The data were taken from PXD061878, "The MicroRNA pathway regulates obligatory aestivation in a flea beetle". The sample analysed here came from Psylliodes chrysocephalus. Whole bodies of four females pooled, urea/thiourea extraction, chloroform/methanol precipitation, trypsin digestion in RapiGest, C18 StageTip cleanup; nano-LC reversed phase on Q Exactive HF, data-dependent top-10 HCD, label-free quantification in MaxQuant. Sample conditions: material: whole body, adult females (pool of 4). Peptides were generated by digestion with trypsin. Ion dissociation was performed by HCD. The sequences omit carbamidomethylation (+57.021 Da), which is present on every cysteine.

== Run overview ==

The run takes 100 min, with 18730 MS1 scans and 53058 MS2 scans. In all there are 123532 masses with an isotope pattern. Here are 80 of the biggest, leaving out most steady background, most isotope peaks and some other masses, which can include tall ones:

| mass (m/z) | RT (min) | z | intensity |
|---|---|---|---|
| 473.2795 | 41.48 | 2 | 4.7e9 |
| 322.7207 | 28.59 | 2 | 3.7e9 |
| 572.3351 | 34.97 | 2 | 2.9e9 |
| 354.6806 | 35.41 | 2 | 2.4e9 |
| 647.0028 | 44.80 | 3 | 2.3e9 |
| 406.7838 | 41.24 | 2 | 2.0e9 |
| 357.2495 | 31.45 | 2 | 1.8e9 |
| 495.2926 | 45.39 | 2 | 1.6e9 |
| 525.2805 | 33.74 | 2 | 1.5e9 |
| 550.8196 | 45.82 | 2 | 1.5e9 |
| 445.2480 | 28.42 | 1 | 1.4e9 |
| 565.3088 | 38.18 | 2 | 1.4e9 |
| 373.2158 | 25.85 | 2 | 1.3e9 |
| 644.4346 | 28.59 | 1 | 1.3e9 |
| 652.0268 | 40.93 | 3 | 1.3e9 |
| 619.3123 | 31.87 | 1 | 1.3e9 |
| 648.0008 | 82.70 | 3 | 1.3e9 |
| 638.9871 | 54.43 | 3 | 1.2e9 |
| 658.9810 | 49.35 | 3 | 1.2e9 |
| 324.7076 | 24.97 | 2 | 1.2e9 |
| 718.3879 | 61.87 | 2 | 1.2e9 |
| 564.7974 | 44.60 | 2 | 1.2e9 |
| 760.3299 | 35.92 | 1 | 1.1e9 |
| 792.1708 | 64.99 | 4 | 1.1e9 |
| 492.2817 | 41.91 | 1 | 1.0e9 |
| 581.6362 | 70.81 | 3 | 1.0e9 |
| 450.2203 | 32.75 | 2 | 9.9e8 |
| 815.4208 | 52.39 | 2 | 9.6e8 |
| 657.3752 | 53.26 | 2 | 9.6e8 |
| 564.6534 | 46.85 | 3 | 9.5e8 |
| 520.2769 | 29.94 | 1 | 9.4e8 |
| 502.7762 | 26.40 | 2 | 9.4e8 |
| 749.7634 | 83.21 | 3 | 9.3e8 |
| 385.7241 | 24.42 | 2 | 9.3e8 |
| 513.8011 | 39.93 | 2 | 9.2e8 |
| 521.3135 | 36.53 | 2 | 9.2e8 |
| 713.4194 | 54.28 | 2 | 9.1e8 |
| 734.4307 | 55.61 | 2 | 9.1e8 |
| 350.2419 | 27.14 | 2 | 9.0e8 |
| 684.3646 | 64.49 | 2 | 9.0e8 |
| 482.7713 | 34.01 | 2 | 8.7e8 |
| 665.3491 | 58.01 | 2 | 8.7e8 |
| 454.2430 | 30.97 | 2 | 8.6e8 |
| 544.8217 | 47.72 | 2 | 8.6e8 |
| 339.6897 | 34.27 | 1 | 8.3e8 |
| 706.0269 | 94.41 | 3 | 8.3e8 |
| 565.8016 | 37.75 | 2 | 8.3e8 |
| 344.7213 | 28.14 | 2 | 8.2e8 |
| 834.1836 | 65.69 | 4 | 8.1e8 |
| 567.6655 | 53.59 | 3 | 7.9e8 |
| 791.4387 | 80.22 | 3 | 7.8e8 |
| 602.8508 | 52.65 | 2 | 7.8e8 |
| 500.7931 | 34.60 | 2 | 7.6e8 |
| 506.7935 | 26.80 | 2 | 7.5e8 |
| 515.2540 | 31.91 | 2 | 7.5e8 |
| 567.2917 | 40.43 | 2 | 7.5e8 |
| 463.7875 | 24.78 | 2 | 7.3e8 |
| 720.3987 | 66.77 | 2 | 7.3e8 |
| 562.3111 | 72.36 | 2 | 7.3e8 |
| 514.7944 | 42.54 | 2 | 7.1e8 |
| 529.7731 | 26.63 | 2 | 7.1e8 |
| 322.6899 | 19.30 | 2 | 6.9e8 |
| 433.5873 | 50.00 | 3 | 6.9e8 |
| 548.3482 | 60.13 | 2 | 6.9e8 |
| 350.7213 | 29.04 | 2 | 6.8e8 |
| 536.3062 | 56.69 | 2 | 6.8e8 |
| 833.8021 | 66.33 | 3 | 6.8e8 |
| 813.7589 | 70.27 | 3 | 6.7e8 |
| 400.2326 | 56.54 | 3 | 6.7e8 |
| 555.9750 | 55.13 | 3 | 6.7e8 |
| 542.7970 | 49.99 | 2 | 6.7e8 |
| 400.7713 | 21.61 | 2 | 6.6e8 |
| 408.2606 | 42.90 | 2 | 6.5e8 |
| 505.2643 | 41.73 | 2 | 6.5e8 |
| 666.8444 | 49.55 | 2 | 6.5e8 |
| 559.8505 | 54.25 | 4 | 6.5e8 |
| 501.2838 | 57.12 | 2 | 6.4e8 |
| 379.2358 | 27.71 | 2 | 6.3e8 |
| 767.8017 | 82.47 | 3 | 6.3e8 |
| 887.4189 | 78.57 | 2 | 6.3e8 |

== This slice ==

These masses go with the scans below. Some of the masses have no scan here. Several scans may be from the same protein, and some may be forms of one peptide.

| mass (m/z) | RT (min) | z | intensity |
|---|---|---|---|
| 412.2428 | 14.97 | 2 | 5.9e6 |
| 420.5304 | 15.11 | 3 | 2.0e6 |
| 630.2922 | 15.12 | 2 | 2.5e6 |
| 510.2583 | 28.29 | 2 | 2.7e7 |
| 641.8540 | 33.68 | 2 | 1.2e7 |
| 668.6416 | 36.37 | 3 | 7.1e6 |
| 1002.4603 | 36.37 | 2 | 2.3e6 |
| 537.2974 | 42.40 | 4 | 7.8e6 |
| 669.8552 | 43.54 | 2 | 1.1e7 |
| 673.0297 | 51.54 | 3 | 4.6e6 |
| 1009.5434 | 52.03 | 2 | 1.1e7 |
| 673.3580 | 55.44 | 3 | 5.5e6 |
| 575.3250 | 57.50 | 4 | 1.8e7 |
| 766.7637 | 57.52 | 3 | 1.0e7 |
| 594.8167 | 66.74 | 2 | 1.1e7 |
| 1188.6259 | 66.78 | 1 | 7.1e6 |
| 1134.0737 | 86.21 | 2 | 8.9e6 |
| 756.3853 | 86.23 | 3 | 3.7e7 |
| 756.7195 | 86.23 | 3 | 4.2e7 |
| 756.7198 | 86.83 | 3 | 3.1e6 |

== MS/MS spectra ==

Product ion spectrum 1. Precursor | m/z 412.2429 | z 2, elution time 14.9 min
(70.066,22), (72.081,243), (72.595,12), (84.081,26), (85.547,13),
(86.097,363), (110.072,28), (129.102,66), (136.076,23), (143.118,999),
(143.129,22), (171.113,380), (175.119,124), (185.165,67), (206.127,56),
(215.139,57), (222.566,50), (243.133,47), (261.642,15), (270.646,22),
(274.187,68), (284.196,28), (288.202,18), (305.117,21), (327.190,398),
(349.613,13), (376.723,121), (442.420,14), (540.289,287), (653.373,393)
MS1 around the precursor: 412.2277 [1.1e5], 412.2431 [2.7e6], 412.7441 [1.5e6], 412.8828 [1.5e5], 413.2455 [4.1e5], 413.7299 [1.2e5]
What each peak is: 175.12 (y1), 274.19 (y2), 540.29 (y4), 270.65 (y4 2+), 653.37 (y5), 327.19 (y5 2+), 376.72 (y6 2+), 171.11 (b2), 284.20 (b3), 261.64 (y4-H2O 2+), 143.12 (a2), 215.14 (IE-CO internal), 243.13 (IE internal), 72.08 (immonium V), 86.10 (immonium L/I), 110.07 (immonium H)
Ranking: {"AVIEHVR": 0.70}
Source protein: Staphylococcal nuclease domain-containing protein 1 (PSYICH_LOCUS7864, A0A9P0CYG5), if the peptide is right

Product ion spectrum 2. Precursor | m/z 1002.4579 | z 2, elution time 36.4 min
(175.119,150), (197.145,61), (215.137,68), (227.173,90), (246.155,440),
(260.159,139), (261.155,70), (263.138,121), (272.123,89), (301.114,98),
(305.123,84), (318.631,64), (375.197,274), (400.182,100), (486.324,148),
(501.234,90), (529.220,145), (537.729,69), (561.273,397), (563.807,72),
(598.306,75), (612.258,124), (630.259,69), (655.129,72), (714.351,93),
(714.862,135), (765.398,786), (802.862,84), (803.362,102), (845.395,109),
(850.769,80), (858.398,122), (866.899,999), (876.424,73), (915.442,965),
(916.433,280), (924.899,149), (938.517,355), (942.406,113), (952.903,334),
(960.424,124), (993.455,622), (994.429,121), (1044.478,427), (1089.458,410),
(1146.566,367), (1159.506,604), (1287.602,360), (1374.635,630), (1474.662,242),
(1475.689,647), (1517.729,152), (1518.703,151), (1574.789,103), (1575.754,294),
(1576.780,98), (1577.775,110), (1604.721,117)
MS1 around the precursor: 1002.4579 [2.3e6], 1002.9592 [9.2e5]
What each peak is: 175.12 (y1), 246.16 (y2), 375.20 (y3), 561.27 (y4), 915.44 (y7), 1044.48 (y8), 1159.51 (y9), 1287.60 (y10), 1374.64 (y11), 1475.69 (y12), 1604.72 (y13), 802.86 (y13 2+), 866.90 (y15 2+), 952.90 (y17 2+), 272.12 (b3), 400.18 (b5), 529.22 (b6), 630.26 (b7), 845.40 (b9), 960.42 (b10), 1089.46 (b11), 858.40 (y15-NH3 2+), 612.26 (b7-H2O), 942.41 (b10-H2O), 993.46 (precursor-H2O 2+), 301.11 (GDGA internal), 803.36 (y13 2+ M+1)
Ranking: {"VGDGAETSKDEPWAWEAR": 0.99}
Source protein: Staphylococcal nuclease domain-containing protein 1 (PSYICH_LOCUS7864, A0A9P0CYG5)

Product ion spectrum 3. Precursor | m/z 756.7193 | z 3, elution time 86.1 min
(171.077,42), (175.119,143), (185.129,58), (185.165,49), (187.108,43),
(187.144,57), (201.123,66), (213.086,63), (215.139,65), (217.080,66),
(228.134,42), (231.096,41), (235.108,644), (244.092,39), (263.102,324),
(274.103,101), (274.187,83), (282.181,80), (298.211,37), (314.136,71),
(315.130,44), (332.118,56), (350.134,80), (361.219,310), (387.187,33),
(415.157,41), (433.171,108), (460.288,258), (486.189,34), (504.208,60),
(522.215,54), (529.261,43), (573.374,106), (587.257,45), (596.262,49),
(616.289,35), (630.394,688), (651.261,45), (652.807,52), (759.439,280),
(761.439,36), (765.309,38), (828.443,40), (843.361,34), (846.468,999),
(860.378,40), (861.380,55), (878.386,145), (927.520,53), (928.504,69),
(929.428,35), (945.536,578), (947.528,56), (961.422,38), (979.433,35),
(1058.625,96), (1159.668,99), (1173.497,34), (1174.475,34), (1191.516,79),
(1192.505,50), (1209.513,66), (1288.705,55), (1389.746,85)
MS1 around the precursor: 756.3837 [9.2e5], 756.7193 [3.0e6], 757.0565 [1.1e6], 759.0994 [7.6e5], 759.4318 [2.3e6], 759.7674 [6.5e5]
What each peak is: 175.12 (y1), 274.19 (y2), 361.22 (y3), 460.29 (y4), 573.37 (y5), 630.39 (y6), 759.44 (y7), 846.47 (y8), 945.54 (y9), 1058.63 (y10), 1159.67 (y11), 1288.71 (y12), 1389.75 (y13), 263.10 (b2), 350.13 (b3), 522.22 (b5), 651.26 (b6), 765.31 (b7), 878.39 (b8), 979.43 (b9), 1209.51 (b11), 927.52 (y9-H2O), 928.50 (y9-NH3), 433.17 (b4-H2O), 504.21 (b5-H2O), 860.38 (b8-H2O), 961.42 (b9-H2O), 1191.52 (b11-H2O), 1192.51 (b11-NH3), 235.11 (a2), 187.11 (VS internal), 187.14 (IT-CO internal), 213.09 (TE-H2O internal), 215.14 (IT internal), 217.08 (SE internal), 228.13 (NI internal), 231.10 (TE internal), 244.09 (EN internal), 274.10 (SEG internal), 315.13 (AEN internal), 387.19 (SEGL internal), 861.38 (b8-H2O M+1)
Ranking: {"DFSTAENITETLVSEGLVSVR as its M+1 isotope": 0.99}
Source protein: Staphylococcal nuclease domain-containing protein 1 (PSYICH_LOCUS7864, A0A9P0CYG5)

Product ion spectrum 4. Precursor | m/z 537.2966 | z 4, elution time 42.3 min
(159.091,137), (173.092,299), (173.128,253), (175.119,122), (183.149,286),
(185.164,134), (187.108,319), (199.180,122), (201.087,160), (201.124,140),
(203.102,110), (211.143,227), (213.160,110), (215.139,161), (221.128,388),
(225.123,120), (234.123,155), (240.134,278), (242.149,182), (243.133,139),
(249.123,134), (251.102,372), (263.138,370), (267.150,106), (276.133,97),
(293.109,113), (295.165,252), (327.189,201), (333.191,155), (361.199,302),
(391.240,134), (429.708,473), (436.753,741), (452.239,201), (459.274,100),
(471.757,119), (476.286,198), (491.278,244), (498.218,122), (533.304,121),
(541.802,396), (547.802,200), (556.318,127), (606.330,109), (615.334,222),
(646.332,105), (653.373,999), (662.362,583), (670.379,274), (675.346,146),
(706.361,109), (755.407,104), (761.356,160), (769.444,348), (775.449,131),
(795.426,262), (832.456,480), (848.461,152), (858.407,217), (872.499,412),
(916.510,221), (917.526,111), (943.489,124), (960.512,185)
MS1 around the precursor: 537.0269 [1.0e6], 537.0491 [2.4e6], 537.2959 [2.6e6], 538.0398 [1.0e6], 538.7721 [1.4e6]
What each peak is: 175.12 (y1), 459.27 (y4), 556.32 (y5), 653.37 (y6), 327.19 (y6 2+), 391.24 (y7 2+), 491.28 (y9 2+), 541.80 (y10 2+), 615.33 (y11 2+), 670.38 (b6), 769.44 (b7), 916.51 (b8), 795.43 (b14 2+), 606.33 (y11-H2O 2+), 943.49 (y17-H2O 2+)
Ranking: {"KLIGEEVFFTAEKPPNAVR as its M+1 isotope": 0.99}
Source protein: Staphylococcal nuclease domain-containing protein 1 (PSYICH_LOCUS7864, A0A9P0CYG5)

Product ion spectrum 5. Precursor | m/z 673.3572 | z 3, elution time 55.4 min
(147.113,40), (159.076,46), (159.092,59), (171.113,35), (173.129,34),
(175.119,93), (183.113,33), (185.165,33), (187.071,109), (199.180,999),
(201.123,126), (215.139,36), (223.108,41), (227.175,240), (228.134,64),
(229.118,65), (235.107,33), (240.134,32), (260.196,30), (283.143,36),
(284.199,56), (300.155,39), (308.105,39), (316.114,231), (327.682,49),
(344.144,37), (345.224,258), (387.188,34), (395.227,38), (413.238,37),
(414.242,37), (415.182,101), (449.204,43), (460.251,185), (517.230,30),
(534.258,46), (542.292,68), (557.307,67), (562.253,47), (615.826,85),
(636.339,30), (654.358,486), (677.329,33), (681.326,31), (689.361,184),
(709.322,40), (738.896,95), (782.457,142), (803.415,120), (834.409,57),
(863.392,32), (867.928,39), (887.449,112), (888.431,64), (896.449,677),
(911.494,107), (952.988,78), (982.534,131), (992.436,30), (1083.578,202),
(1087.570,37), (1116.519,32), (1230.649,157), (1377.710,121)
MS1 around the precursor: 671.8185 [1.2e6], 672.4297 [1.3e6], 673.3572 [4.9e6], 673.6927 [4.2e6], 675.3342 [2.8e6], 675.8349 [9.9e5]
What each peak is: 175.12 (y1), 345.22 (y3), 460.25 (y4), 557.31 (y5), 654.36 (y6), 327.68 (y6 2+), 782.46 (y7), 911.49 (y8), 982.53 (y9), 1083.58 (y10), 1230.65 (y11), 615.83 (y11 2+), 1377.71 (y12), 689.36 (y12 2+), 738.90 (y13 2+), 803.42 (y14 2+), 867.93 (y15 2+), 896.45 (y16 2+), 952.99 (y17 2+), 227.18 (b2), 284.20 (b3), 413.24 (b4), 887.45 (y16-H2O 2+), 395.23 (b4-H2O), 199.18 (a2), 159.08 (GE-CO internal), 171.11 (IG internal), 187.07 (GE internal), 201.12 (EV-CO internal), 229.12 (EV internal), 300.16 (IGE internal), 316.11 (GEE internal), 415.18 (GEEV internal), 449.20 (FTAE internal)
Ranking: {"LIGEEVFFTAEKPPN[Deamidated]AVR": 0.99}
Source protein: Staphylococcal nuclease domain-containing protein 1 (PSYICH_LOCUS7864, A0A9P0CYG5)

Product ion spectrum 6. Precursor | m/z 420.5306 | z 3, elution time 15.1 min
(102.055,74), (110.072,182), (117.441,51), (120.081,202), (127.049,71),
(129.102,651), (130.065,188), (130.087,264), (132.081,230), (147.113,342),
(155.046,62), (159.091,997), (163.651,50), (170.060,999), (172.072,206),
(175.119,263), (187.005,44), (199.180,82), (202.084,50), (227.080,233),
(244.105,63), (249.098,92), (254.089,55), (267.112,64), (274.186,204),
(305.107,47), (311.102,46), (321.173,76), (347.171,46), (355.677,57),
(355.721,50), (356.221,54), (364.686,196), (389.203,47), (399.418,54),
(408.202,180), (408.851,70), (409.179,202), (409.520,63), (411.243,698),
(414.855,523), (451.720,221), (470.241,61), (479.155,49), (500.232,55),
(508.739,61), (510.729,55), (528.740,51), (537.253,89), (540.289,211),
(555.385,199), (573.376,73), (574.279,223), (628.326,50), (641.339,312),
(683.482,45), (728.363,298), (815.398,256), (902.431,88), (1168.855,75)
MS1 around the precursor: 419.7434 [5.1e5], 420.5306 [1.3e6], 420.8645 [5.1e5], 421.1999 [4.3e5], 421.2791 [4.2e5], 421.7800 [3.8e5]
What each peak is: 175.12 (y1), 274.19 (y2), 411.24 (y3), 540.29 (y4), 641.34 (y5), 321.17 (y5 2+), 728.36 (y6), 364.69 (y6 2+), 815.40 (y7), 408.20 (y7 2+), 902.43 (y8), 451.72 (y8 2+), 508.74 (y9 2+), 537.25 (y10 2+), 244.11 (b2), 355.68 (y6-H2O 2+), 500.23 (y9-NH3 2+), 528.74 (y10-NH3 2+), 414.86 (precursor-NH3 3+), 172.07 (GN internal), 202.08 (NS internal), 102.06 (immonium E), 110.07 (immonium H), 159.09 (immonium W)
Ranking: {"WGNSSSTEHVR": 0.99}
Source protein: Staphylococcal nuclease domain-containing protein 1 (PSYICH_LOCUS7864, A0A9P0CYG5)

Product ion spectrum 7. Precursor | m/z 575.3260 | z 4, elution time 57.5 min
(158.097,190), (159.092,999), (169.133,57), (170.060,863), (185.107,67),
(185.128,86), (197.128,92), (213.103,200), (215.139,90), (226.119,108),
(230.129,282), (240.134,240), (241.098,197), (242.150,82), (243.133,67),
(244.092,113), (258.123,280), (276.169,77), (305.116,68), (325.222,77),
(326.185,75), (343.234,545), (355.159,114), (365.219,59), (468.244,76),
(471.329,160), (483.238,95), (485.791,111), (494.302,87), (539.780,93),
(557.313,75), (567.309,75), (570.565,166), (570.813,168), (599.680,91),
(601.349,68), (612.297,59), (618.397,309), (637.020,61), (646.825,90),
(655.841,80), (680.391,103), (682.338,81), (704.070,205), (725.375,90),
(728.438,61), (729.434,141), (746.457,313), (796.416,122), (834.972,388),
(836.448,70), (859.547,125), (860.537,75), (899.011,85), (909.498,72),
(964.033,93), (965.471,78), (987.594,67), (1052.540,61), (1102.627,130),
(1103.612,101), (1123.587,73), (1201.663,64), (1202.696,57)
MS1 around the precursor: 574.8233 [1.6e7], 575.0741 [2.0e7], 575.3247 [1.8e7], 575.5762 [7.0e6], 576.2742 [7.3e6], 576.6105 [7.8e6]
What each peak is: 343.23 (y3), 471.33 (y4), 618.40 (y5), 746.46 (y6), 859.55 (y7), 987.59 (y8), 494.30 (y8 2+), 1102.63 (y9), 601.35 (y10 2+), 834.97 (y14 2+), 899.01 (y15 2+), 599.68 (y15 3+), 680.39 (y17 3+), 704.07 (y18 3+), 258.12 (b2), 325.22 (y3-H2O), 729.43 (y6-NH3), 365.22 (y6-NH3 2+), 485.79 (y8-NH3 2+), 965.47 (b8-NH3), 483.24 (b8-NH3 2+), 539.78 (b9-NH3 2+), 646.83 (b11-NH3 2+), 230.13 (a2), 570.57 (precursor-NH3 4+), 169.13 (PV-CO internal), 185.13 (AI internal), 197.13 (PV internal), 215.14 (IE-CO internal), 226.12 (PQ internal), 242.15 (QL internal), 243.13 (IE internal), 244.09 (DQ internal), 276.17 (FK internal), 355.16 (PQE internal), 468.24 (PQEL internal), 682.34 (PQELVD internal), 159.09 (immonium W), 570.81 (precursor-NH3 4+ M+1)
Ranking: {"WAIEKPQELVDQLQFKPVK as its M+2 isotope": 0.99}
Source protein: Staphylococcal nuclease domain-containing protein 1 (PSYICH_LOCUS7864, A0A9P0CYG5)

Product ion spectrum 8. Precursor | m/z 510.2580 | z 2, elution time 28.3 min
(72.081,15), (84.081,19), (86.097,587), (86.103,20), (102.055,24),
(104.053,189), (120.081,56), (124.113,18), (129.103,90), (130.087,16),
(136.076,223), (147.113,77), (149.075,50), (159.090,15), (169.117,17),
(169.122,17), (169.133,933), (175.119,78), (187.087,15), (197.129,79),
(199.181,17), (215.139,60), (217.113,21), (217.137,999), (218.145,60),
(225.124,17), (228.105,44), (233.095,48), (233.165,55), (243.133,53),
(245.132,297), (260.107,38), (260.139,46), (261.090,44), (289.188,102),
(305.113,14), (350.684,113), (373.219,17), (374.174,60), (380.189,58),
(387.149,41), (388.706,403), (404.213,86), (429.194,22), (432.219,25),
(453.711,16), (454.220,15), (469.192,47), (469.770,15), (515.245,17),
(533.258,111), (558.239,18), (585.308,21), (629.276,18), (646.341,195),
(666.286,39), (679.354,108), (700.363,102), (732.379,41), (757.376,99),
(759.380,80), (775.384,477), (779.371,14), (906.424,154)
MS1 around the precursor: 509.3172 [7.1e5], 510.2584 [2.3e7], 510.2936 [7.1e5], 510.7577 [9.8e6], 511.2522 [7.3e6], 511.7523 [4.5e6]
What each peak is: 147.11 (y1), 289.19 (y3), 404.21 (y4), 533.26 (y5), 646.34 (y6), 775.38 (y7), 906.42 (y8), 453.71 (y8 2+), 245.13 (b2), 374.17 (b3), 129.10 (y1-H2O), 130.09 (y1-NH3), 515.25 (y5-H2O), 757.38 (y7-H2O), 217.14 (a2), 215.14 (EL-CO internal), 225.12 (EL-H2O internal), 233.10 (ME-CO internal), 243.13 (EL internal), 261.09 (ME internal), 387.15 (EDAA internal), 84.08 (immonium K-NH3), 86.10 (immonium L/I), 102.06 (immonium E), 104.05 (immonium M)
Ranking: {"LMELEDAAK": 0.99}
Source protein: Staphylococcal nuclease domain-containing protein 1 (PSYICH_LOCUS7864, A0A9P0CYG5)

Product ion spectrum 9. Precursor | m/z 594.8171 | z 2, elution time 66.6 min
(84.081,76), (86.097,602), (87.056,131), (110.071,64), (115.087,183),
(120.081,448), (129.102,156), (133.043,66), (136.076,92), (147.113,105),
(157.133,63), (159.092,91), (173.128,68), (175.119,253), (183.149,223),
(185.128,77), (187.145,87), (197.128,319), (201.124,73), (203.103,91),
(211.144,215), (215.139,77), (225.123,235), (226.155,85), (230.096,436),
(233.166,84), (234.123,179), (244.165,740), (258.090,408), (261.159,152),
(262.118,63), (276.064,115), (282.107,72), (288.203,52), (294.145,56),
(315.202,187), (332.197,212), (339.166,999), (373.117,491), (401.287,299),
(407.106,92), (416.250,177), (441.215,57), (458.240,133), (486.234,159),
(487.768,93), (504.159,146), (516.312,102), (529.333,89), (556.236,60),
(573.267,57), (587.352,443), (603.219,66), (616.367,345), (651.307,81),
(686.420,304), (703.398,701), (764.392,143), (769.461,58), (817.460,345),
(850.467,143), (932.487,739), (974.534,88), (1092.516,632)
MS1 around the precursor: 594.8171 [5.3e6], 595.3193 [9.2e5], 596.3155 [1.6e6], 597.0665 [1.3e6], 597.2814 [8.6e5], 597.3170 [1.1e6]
What each peak is: 147.11 (y1), 244.17 (y2), 315.20 (y3), 416.25 (y4), 529.33 (y5), 616.37 (y6), 703.40 (y7), 850.47 (y8), 225.12 (b2), 339.17 (b3), 486.23 (b4), 573.27 (b5), 129.10 (y1-H2O), 226.16 (y2-H2O), 556.24 (b5-NH3), 197.13 (a2), 458.24 (a4), 84.08 (immonium K-NH3), 86.10 (immonium L/I), 87.06 (immonium N), 120.08 (immonium F)
Ranking: {"[Gln->pyro-Glu]-QLNFSSITAPK": 0.99}
Source protein: Staphylococcal nuclease domain-containing protein 1 (PSYICH_LOCUS7864, A0A9P0CYG5)

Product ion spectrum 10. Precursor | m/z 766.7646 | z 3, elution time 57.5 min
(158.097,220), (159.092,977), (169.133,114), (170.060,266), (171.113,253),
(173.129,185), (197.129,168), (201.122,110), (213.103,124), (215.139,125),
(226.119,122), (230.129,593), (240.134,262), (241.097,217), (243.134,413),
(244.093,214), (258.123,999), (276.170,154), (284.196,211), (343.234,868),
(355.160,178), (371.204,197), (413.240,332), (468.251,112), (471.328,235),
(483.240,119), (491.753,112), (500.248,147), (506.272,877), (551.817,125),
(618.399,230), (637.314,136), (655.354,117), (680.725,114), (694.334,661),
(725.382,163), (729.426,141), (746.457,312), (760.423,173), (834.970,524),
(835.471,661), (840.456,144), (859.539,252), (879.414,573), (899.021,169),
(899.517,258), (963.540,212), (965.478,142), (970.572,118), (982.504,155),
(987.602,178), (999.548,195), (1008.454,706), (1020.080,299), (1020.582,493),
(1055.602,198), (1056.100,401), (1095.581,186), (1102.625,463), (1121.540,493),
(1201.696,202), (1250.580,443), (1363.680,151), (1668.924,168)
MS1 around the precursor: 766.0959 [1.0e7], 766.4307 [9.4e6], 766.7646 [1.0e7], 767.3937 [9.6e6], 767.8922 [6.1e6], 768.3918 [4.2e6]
What each peak is: 343.23 (y3), 471.33 (y4), 618.40 (y5), 746.46 (y6), 859.54 (y7), 987.60 (y8), 1102.63 (y9), 551.82 (y9 2+), 1201.70 (y10), 1668.92 (y14), 834.97 (y14 2+), 899.02 (y15 2+), 963.54 (y16 2+), 1020.08 (y17 2+), 1055.60 (y18 2+), 258.12 (b2), 371.20 (b3), 500.25 (b4), 982.50 (b8), 491.75 (b8 2+), 1095.58 (b9), 729.43 (y6-NH3), 970.57 (y8-NH3), 965.48 (b8-NH3), 483.24 (b8-NH3 2+), 230.13 (a2), 760.42 (precursor-NH3 3+), 169.13 (PV-CO internal), 197.13 (PV internal), 215.14 (IE-CO internal), 226.12 (PQ internal), 243.13 (IE internal), 244.09 (DQ internal), 276.17 (FK internal), 355.16 (PQE internal), 159.09 (immonium W), 835.47 (y14 2+ M+1), 899.52 (y15 2+ M+1), 1020.58 (y17 2+ M+1), 1056.10 (y18 2+ M+1)
Ranking: {"WAIEKPQELVDQLQFKPVK as its M+2 isotope": 0.99}
Source protein: Staphylococcal nuclease domain-containing protein 1 (PSYICH_LOCUS7864, A0A9P0CYG5)

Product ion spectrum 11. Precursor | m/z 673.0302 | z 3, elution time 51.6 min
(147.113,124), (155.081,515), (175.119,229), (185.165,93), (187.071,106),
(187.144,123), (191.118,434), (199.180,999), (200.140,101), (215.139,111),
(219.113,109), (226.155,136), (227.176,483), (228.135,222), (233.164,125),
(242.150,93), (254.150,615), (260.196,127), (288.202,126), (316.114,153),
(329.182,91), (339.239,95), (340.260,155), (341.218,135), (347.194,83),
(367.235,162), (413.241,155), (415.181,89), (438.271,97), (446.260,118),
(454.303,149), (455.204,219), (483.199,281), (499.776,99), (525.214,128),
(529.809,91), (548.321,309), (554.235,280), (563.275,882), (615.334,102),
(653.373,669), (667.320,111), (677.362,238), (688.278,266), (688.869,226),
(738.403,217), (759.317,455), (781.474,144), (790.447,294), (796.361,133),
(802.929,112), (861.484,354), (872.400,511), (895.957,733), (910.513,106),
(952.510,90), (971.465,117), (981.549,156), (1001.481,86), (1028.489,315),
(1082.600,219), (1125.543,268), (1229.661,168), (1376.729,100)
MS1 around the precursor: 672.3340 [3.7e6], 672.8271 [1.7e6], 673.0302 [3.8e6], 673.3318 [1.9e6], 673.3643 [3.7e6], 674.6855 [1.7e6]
Against scan 5, this peptide measures about 0.98 Da lighter. The peaks in common include scan 5's b2, b4 and y1. Shifted by that mass: that scan's y6 to 653.37, y7 to 781.47, y8 to 910.51, y9 to 981.55, y10 to 1082.60.
What each peak is: 175.12 (y1), 653.37 (y6), 781.47 (y7), 910.51 (y8), 981.55 (y9), 1082.60 (y10), 1229.66 (y11), 615.33 (y11 2+), 1376.73 (y12), 688.87 (y12 2+), 738.40 (y13 2+), 802.93 (y14 2+), 895.96 (y16 2+), 952.51 (y17 2+), 227.18 (b2), 413.24 (b4), 199.18 (a2), 316.11 (GEE internal), 329.18 (AEK internal), 415.18 (GEEV internal)
Ranking: {"LIGEEVFFTAEKPPNAVR": 0.99}
Source protein: Staphylococcal nuclease domain-containing protein 1 (PSYICH_LOCUS7864, A0A9P0CYG5)
Looks chimeric with: AFPGVLAYCMSK [z=2] - 147.11 (y1), 219.11 (b2), 525.21 (y4), 688.28 (y5), 759.32 (y6), 872.40 (y7), 971.47 (y8), 1028.49 (y9), 1125.54 (y10)

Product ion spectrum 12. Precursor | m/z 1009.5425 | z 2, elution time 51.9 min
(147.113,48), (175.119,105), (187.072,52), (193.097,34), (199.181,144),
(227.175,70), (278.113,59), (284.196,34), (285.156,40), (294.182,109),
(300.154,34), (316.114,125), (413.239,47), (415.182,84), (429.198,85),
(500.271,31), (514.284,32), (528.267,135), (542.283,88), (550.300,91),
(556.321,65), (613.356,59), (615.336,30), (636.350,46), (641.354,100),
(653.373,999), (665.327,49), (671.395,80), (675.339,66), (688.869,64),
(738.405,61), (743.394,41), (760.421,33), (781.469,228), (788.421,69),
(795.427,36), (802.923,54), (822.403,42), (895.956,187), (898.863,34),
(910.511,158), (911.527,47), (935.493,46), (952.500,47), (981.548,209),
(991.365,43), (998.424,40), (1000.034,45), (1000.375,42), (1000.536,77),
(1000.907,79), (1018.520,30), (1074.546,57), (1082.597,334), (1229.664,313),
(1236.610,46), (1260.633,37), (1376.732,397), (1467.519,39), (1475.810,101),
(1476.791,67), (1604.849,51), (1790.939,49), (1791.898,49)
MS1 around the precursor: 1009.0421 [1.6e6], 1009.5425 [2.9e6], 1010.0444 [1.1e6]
What each peak is: 175.12 (y1), 556.32 (y5), 653.37 (y6), 781.47 (y7), 910.51 (y8), 981.55 (y9), 1082.60 (y10), 1229.66 (y11), 615.34 (y11 2+), 1376.73 (y12), 688.87 (y12 2+), 1475.81 (y13), 738.41 (y13 2+), 1604.85 (y14), 802.92 (y14 2+), 895.96 (y16 2+), 952.50 (y17 2+), 227.18 (b2), 284.20 (b3), 413.24 (b4), 542.28 (b5), 641.35 (b6), 788.42 (b7), 935.49 (b8), 1236.61 (b11), 636.35 (y6-NH3), 1018.52 (b9-H2O), 199.18 (a2), 514.28 (a5), 613.36 (a6), 760.42 (a7), 1000.03 (precursor-H2O 2+), 1000.54 (precursor-NH3 2+), 187.07 (GE internal), 285.16 (NAV internal), 300.15 (IGE internal), 316.11 (GEE internal), 415.18 (GEEV internal), 429.20 (IGEE internal)
Ranking: {"LIGEEVFFTAEKPPNAVR as its M+1 isotope": 0.99}
Source protein: Staphylococcal nuclease domain-containing protein 1 (PSYICH_LOCUS7864, A0A9P0CYG5)

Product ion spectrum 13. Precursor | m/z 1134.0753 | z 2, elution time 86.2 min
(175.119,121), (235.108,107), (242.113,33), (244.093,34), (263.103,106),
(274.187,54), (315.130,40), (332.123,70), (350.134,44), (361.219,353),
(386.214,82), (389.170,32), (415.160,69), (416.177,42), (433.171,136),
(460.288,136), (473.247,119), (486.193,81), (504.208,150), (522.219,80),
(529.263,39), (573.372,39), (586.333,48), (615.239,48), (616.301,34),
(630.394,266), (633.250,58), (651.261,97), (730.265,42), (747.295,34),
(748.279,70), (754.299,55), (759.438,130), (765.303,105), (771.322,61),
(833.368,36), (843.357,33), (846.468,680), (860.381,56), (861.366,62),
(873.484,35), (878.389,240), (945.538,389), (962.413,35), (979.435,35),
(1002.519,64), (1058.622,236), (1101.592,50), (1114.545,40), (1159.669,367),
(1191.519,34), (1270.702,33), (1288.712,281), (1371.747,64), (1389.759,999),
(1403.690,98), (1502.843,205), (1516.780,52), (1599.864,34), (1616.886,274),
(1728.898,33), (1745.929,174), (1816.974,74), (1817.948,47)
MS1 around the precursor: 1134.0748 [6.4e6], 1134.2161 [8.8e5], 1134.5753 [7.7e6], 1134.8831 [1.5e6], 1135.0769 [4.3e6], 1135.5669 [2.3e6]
What each peak is: 175.12 (y1), 274.19 (y2), 361.22 (y3), 460.29 (y4), 573.37 (y5), 630.39 (y6), 759.44 (y7), 846.47 (y8), 945.54 (y9), 1058.62 (y10), 1159.67 (y11), 1288.71 (y12), 1389.76 (y13), 1502.84 (y14), 1616.89 (y15), 1745.93 (y16), 1816.97 (y17), 263.10 (b2), 350.13 (b3), 522.22 (b5), 651.26 (b6), 765.30 (b7), 878.39 (b8), 979.44 (b9), 1270.70 (y12-H2O), 1371.75 (y13-H2O), 1599.86 (y15-NH3), 1728.90 (y16-NH3), 332.12 (b3-H2O), 433.17 (b4-H2O), 504.21 (b5-H2O), 633.25 (b6-H2O), 747.30 (b7-H2O), 748.28 (b7-NH3), 860.38 (b8-H2O), 861.37 (b8-NH3), 962.41 (b9-NH3), 1191.52 (b11-H2O), 235.11 (a2), 315.13 (AEN internal), 416.18 (TAEN internal)
Ranking: {"DFSTAENITETLVSEGLVSVR": 0.99}
Source protein: Staphylococcal nuclease domain-containing protein 1 (PSYICH_LOCUS7864, A0A9P0CYG5)
Looks chimeric with: NEQGQDVPLTEM[Oxidation]EGINILGNMVESSILSPNR [z=3] - 244.09 (b2), 386.21 (y3), 473.25 (y4), 586.33 (y5), 771.32 (b7), 873.48 (y8), 1002.52 (y9), 1101.59 (y10), 1403.69 (y13), 1516.78 (y14)

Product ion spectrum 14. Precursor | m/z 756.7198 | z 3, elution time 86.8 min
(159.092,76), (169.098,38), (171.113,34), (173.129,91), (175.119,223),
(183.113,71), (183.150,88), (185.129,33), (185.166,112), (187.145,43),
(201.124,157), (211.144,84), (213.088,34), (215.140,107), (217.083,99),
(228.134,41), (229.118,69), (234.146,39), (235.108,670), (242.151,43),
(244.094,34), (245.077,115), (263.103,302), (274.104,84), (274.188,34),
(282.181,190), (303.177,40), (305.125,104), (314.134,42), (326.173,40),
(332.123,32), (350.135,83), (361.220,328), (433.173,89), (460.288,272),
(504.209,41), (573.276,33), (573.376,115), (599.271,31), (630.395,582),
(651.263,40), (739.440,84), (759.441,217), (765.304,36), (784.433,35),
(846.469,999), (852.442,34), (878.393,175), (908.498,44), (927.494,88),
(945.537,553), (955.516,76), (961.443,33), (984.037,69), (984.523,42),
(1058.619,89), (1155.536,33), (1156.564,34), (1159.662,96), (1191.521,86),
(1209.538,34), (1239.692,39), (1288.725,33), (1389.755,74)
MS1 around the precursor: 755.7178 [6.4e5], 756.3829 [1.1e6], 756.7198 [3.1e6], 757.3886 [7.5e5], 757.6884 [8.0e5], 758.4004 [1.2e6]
What each peak is: 175.12 (y1), 274.19 (y2), 361.22 (y3), 460.29 (y4), 573.38 (y5), 630.40 (y6), 759.44 (y7), 846.47 (y8), 945.54 (y9), 1058.62 (y10), 1159.66 (y11), 1389.76 (y13), 263.10 (b2), 350.14 (b3), 651.26 (b6), 765.30 (b7), 878.39 (b8), 1209.54 (b11), 332.12 (b3-H2O), 433.17 (b4-H2O), 504.21 (b5-H2O), 1191.52 (b11-H2O), 235.11 (a2), 171.11 (GL internal), 187.15 (IT-CO internal), 215.14 (IT internal), 217.08 (SE internal), 228.13 (NI internal), 244.09 (EN internal), 274.10 (SEG internal)
Ranking: {"DFSTAENITETLVSEGLVSVR as its M+1 isotope": 0.99}
Source protein: Staphylococcal nuclease domain-containing protein 1 (PSYICH_LOCUS7864, A0A9P0CYG5)

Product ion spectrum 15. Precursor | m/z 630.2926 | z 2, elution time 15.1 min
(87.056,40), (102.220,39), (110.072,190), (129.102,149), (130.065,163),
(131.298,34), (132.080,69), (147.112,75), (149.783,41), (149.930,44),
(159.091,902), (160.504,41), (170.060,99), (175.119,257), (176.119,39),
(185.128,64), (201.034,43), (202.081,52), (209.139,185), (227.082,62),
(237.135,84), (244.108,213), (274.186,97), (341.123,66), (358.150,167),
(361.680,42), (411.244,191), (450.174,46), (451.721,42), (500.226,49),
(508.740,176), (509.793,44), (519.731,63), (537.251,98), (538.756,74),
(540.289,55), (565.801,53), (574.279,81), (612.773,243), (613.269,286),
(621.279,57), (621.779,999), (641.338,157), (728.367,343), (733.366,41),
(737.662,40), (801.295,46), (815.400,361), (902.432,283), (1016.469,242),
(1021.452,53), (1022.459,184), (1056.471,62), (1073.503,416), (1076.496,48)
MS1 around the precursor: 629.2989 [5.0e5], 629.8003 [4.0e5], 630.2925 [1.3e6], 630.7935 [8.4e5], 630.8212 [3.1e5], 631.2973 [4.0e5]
Same neutral mass as scan 6, in a different charge state and at about the same time. Shared peaks include scan 6's y4, y5, y6, y7, y8, y8 2+, y9 2+ and y10 2+.
What each peak is: 175.12 (y1), 274.19 (y2), 411.24 (y3), 540.29 (y4), 641.34 (y5), 728.37 (y6), 815.40 (y7), 902.43 (y8), 451.72 (y8 2+), 1016.47 (y9), 508.74 (y9 2+), 1073.50 (y10), 537.25 (y10 2+), 244.11 (b2), 358.15 (b3), 500.23 (y9-NH3 2+), 1056.47 (y10-NH3), 341.12 (b3-NH3), 621.28 (precursor-H2O 2+), 621.78 (precursor-NH3 2+), 202.08 (NS internal), 209.14 (HV-CO internal), 237.14 (HV internal), 87.06 (immonium N), 110.07 (immonium H), 159.09 (immonium W)
Ranking: {"WGNSSSTEHVR": 0.99}
Source protein: Staphylococcal nuclease domain-containing protein 1 (PSYICH_LOCUS7864, A0A9P0CYG5)

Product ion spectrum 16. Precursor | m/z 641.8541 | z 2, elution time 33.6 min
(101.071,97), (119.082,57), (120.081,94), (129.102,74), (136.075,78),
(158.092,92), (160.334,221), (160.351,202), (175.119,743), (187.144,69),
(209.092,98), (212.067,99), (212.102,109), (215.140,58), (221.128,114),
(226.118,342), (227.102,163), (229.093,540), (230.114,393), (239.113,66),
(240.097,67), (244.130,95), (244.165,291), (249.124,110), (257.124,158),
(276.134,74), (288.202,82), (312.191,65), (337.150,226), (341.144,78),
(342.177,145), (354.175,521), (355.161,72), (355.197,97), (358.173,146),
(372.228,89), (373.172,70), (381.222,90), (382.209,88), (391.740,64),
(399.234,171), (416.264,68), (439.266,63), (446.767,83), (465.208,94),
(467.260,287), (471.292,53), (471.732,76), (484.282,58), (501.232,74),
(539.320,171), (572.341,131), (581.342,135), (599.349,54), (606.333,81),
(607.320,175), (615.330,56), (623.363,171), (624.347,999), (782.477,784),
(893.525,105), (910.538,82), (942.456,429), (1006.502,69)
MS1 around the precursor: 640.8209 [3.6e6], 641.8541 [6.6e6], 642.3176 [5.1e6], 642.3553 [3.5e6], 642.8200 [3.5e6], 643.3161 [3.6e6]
What each peak is: 244.17 (y2), 372.23 (y3), 471.29 (y4), 572.34 (y5), 782.48 (y7), 391.74 (y7 2+), 910.54 (y8), 373.17 (b3), 501.23 (b4), 129.10 (y1-H2O), 355.20 (y3-NH3), 446.77 (y8-H2O 2+), 227.10 (b2-H2O), 355.16 (b3-H2O), 101.07 (immonium Q)
Ranking: {"[Acetyl]-TTQQPITVQPK": 0.99}
Source protein: Staphylococcal nuclease domain-containing protein 1 (PSYICH_LOCUS7864, A0A9P0CYG5)

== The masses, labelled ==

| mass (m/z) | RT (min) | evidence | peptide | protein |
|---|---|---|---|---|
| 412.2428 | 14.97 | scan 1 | AVIEHVR (uncertain) | Staphylococcal nuclease domain-containing protein 1 (A0A9P0CYG5), if the peptide is right |
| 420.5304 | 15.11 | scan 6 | WGNSSSTEHVR | Staphylococcal nuclease domain-containing protein 1 (A0A9P0CYG5) |
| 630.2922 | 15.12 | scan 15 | WGNSSSTEHVR | Staphylococcal nuclease domain-containing protein 1 (A0A9P0CYG5) |
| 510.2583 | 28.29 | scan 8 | LMELEDAAK | Staphylococcal nuclease domain-containing protein 1 (A0A9P0CYG5) |
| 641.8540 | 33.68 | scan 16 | [Acetyl]-TTQQPITVQPK | Staphylococcal nuclease domain-containing protein 1 (A0A9P0CYG5) |
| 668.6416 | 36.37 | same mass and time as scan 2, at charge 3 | VGDGAETSKDEPWAWEAR | Staphylococcal nuclease domain-containing protein 1 (A0A9P0CYG5) |
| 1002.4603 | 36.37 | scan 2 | VGDGAETSKDEPWAWEAR | Staphylococcal nuclease domain-containing protein 1 (A0A9P0CYG5) |
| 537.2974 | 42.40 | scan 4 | KLIGEEVFFTAEKPPNAVR as its M+1 isotope | Staphylococcal nuclease domain-containing protein 1 (A0A9P0CYG5) |
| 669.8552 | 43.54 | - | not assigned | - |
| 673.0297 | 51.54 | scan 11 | LIGEEVFFTAEKPPNAVR | Staphylococcal nuclease domain-containing protein 1 (A0A9P0CYG5) |
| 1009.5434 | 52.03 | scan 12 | LIGEEVFFTAEKPPNAVR as its M+1 isotope | Staphylococcal nuclease domain-containing protein 1 (A0A9P0CYG5) |
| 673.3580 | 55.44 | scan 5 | LIGEEVFFTAEKPPN[Deamidated]AVR | Staphylococcal nuclease domain-containing protein 1 (A0A9P0CYG5) |
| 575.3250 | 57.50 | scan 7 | WAIEKPQELVDQLQFKPVK as its M+2 isotope | Staphylococcal nuclease domain-containing protein 1 (A0A9P0CYG5) |
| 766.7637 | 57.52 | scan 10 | WAIEKPQELVDQLQFKPVK as its M+2 isotope | Staphylococcal nuclease domain-containing protein 1 (A0A9P0CYG5) |
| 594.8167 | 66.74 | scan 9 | [Gln->pyro-Glu]-QLNFSSITAPK | Staphylococcal nuclease domain-containing protein 1 (A0A9P0CYG5) |
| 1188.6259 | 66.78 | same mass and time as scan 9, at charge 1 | [Gln->pyro-Glu]-QLNFSSITAPK | Staphylococcal nuclease domain-containing protein 1 (A0A9P0CYG5) |
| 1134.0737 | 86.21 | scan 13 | DFSTAENITETLVSEGLVSVR | Staphylococcal nuclease domain-containing protein 1 (A0A9P0CYG5) |
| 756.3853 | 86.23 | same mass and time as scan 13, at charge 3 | DFSTAENITETLVSEGLVSVR | Staphylococcal nuclease domain-containing protein 1 (A0A9P0CYG5) |
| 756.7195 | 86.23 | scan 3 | DFSTAENITETLVSEGLVSVR as its M+1 isotope | Staphylococcal nuclease domain-containing protein 1 (A0A9P0CYG5) |
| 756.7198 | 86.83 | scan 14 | DFSTAENITETLVSEGLVSVR as its M+1 isotope | Staphylococcal nuclease domain-containing protein 1 (A0A9P0CYG5) |

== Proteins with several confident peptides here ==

- Scans 2, 3, 4, 5, 6, 7, 8, 9, 10, 11, 12, 13, 14, 15 and 16: 9 peptides of Staphylococcal nuclease domain-containing protein 1 (PSYICH_LOCUS7864, A0A9P0CYG5). These scans cover residues 2-12, 39-49, 54-71, 77-95, 105-125, 138-146, 153-163 and 167-185 of its 899 residues. Scan 1 may belong here too.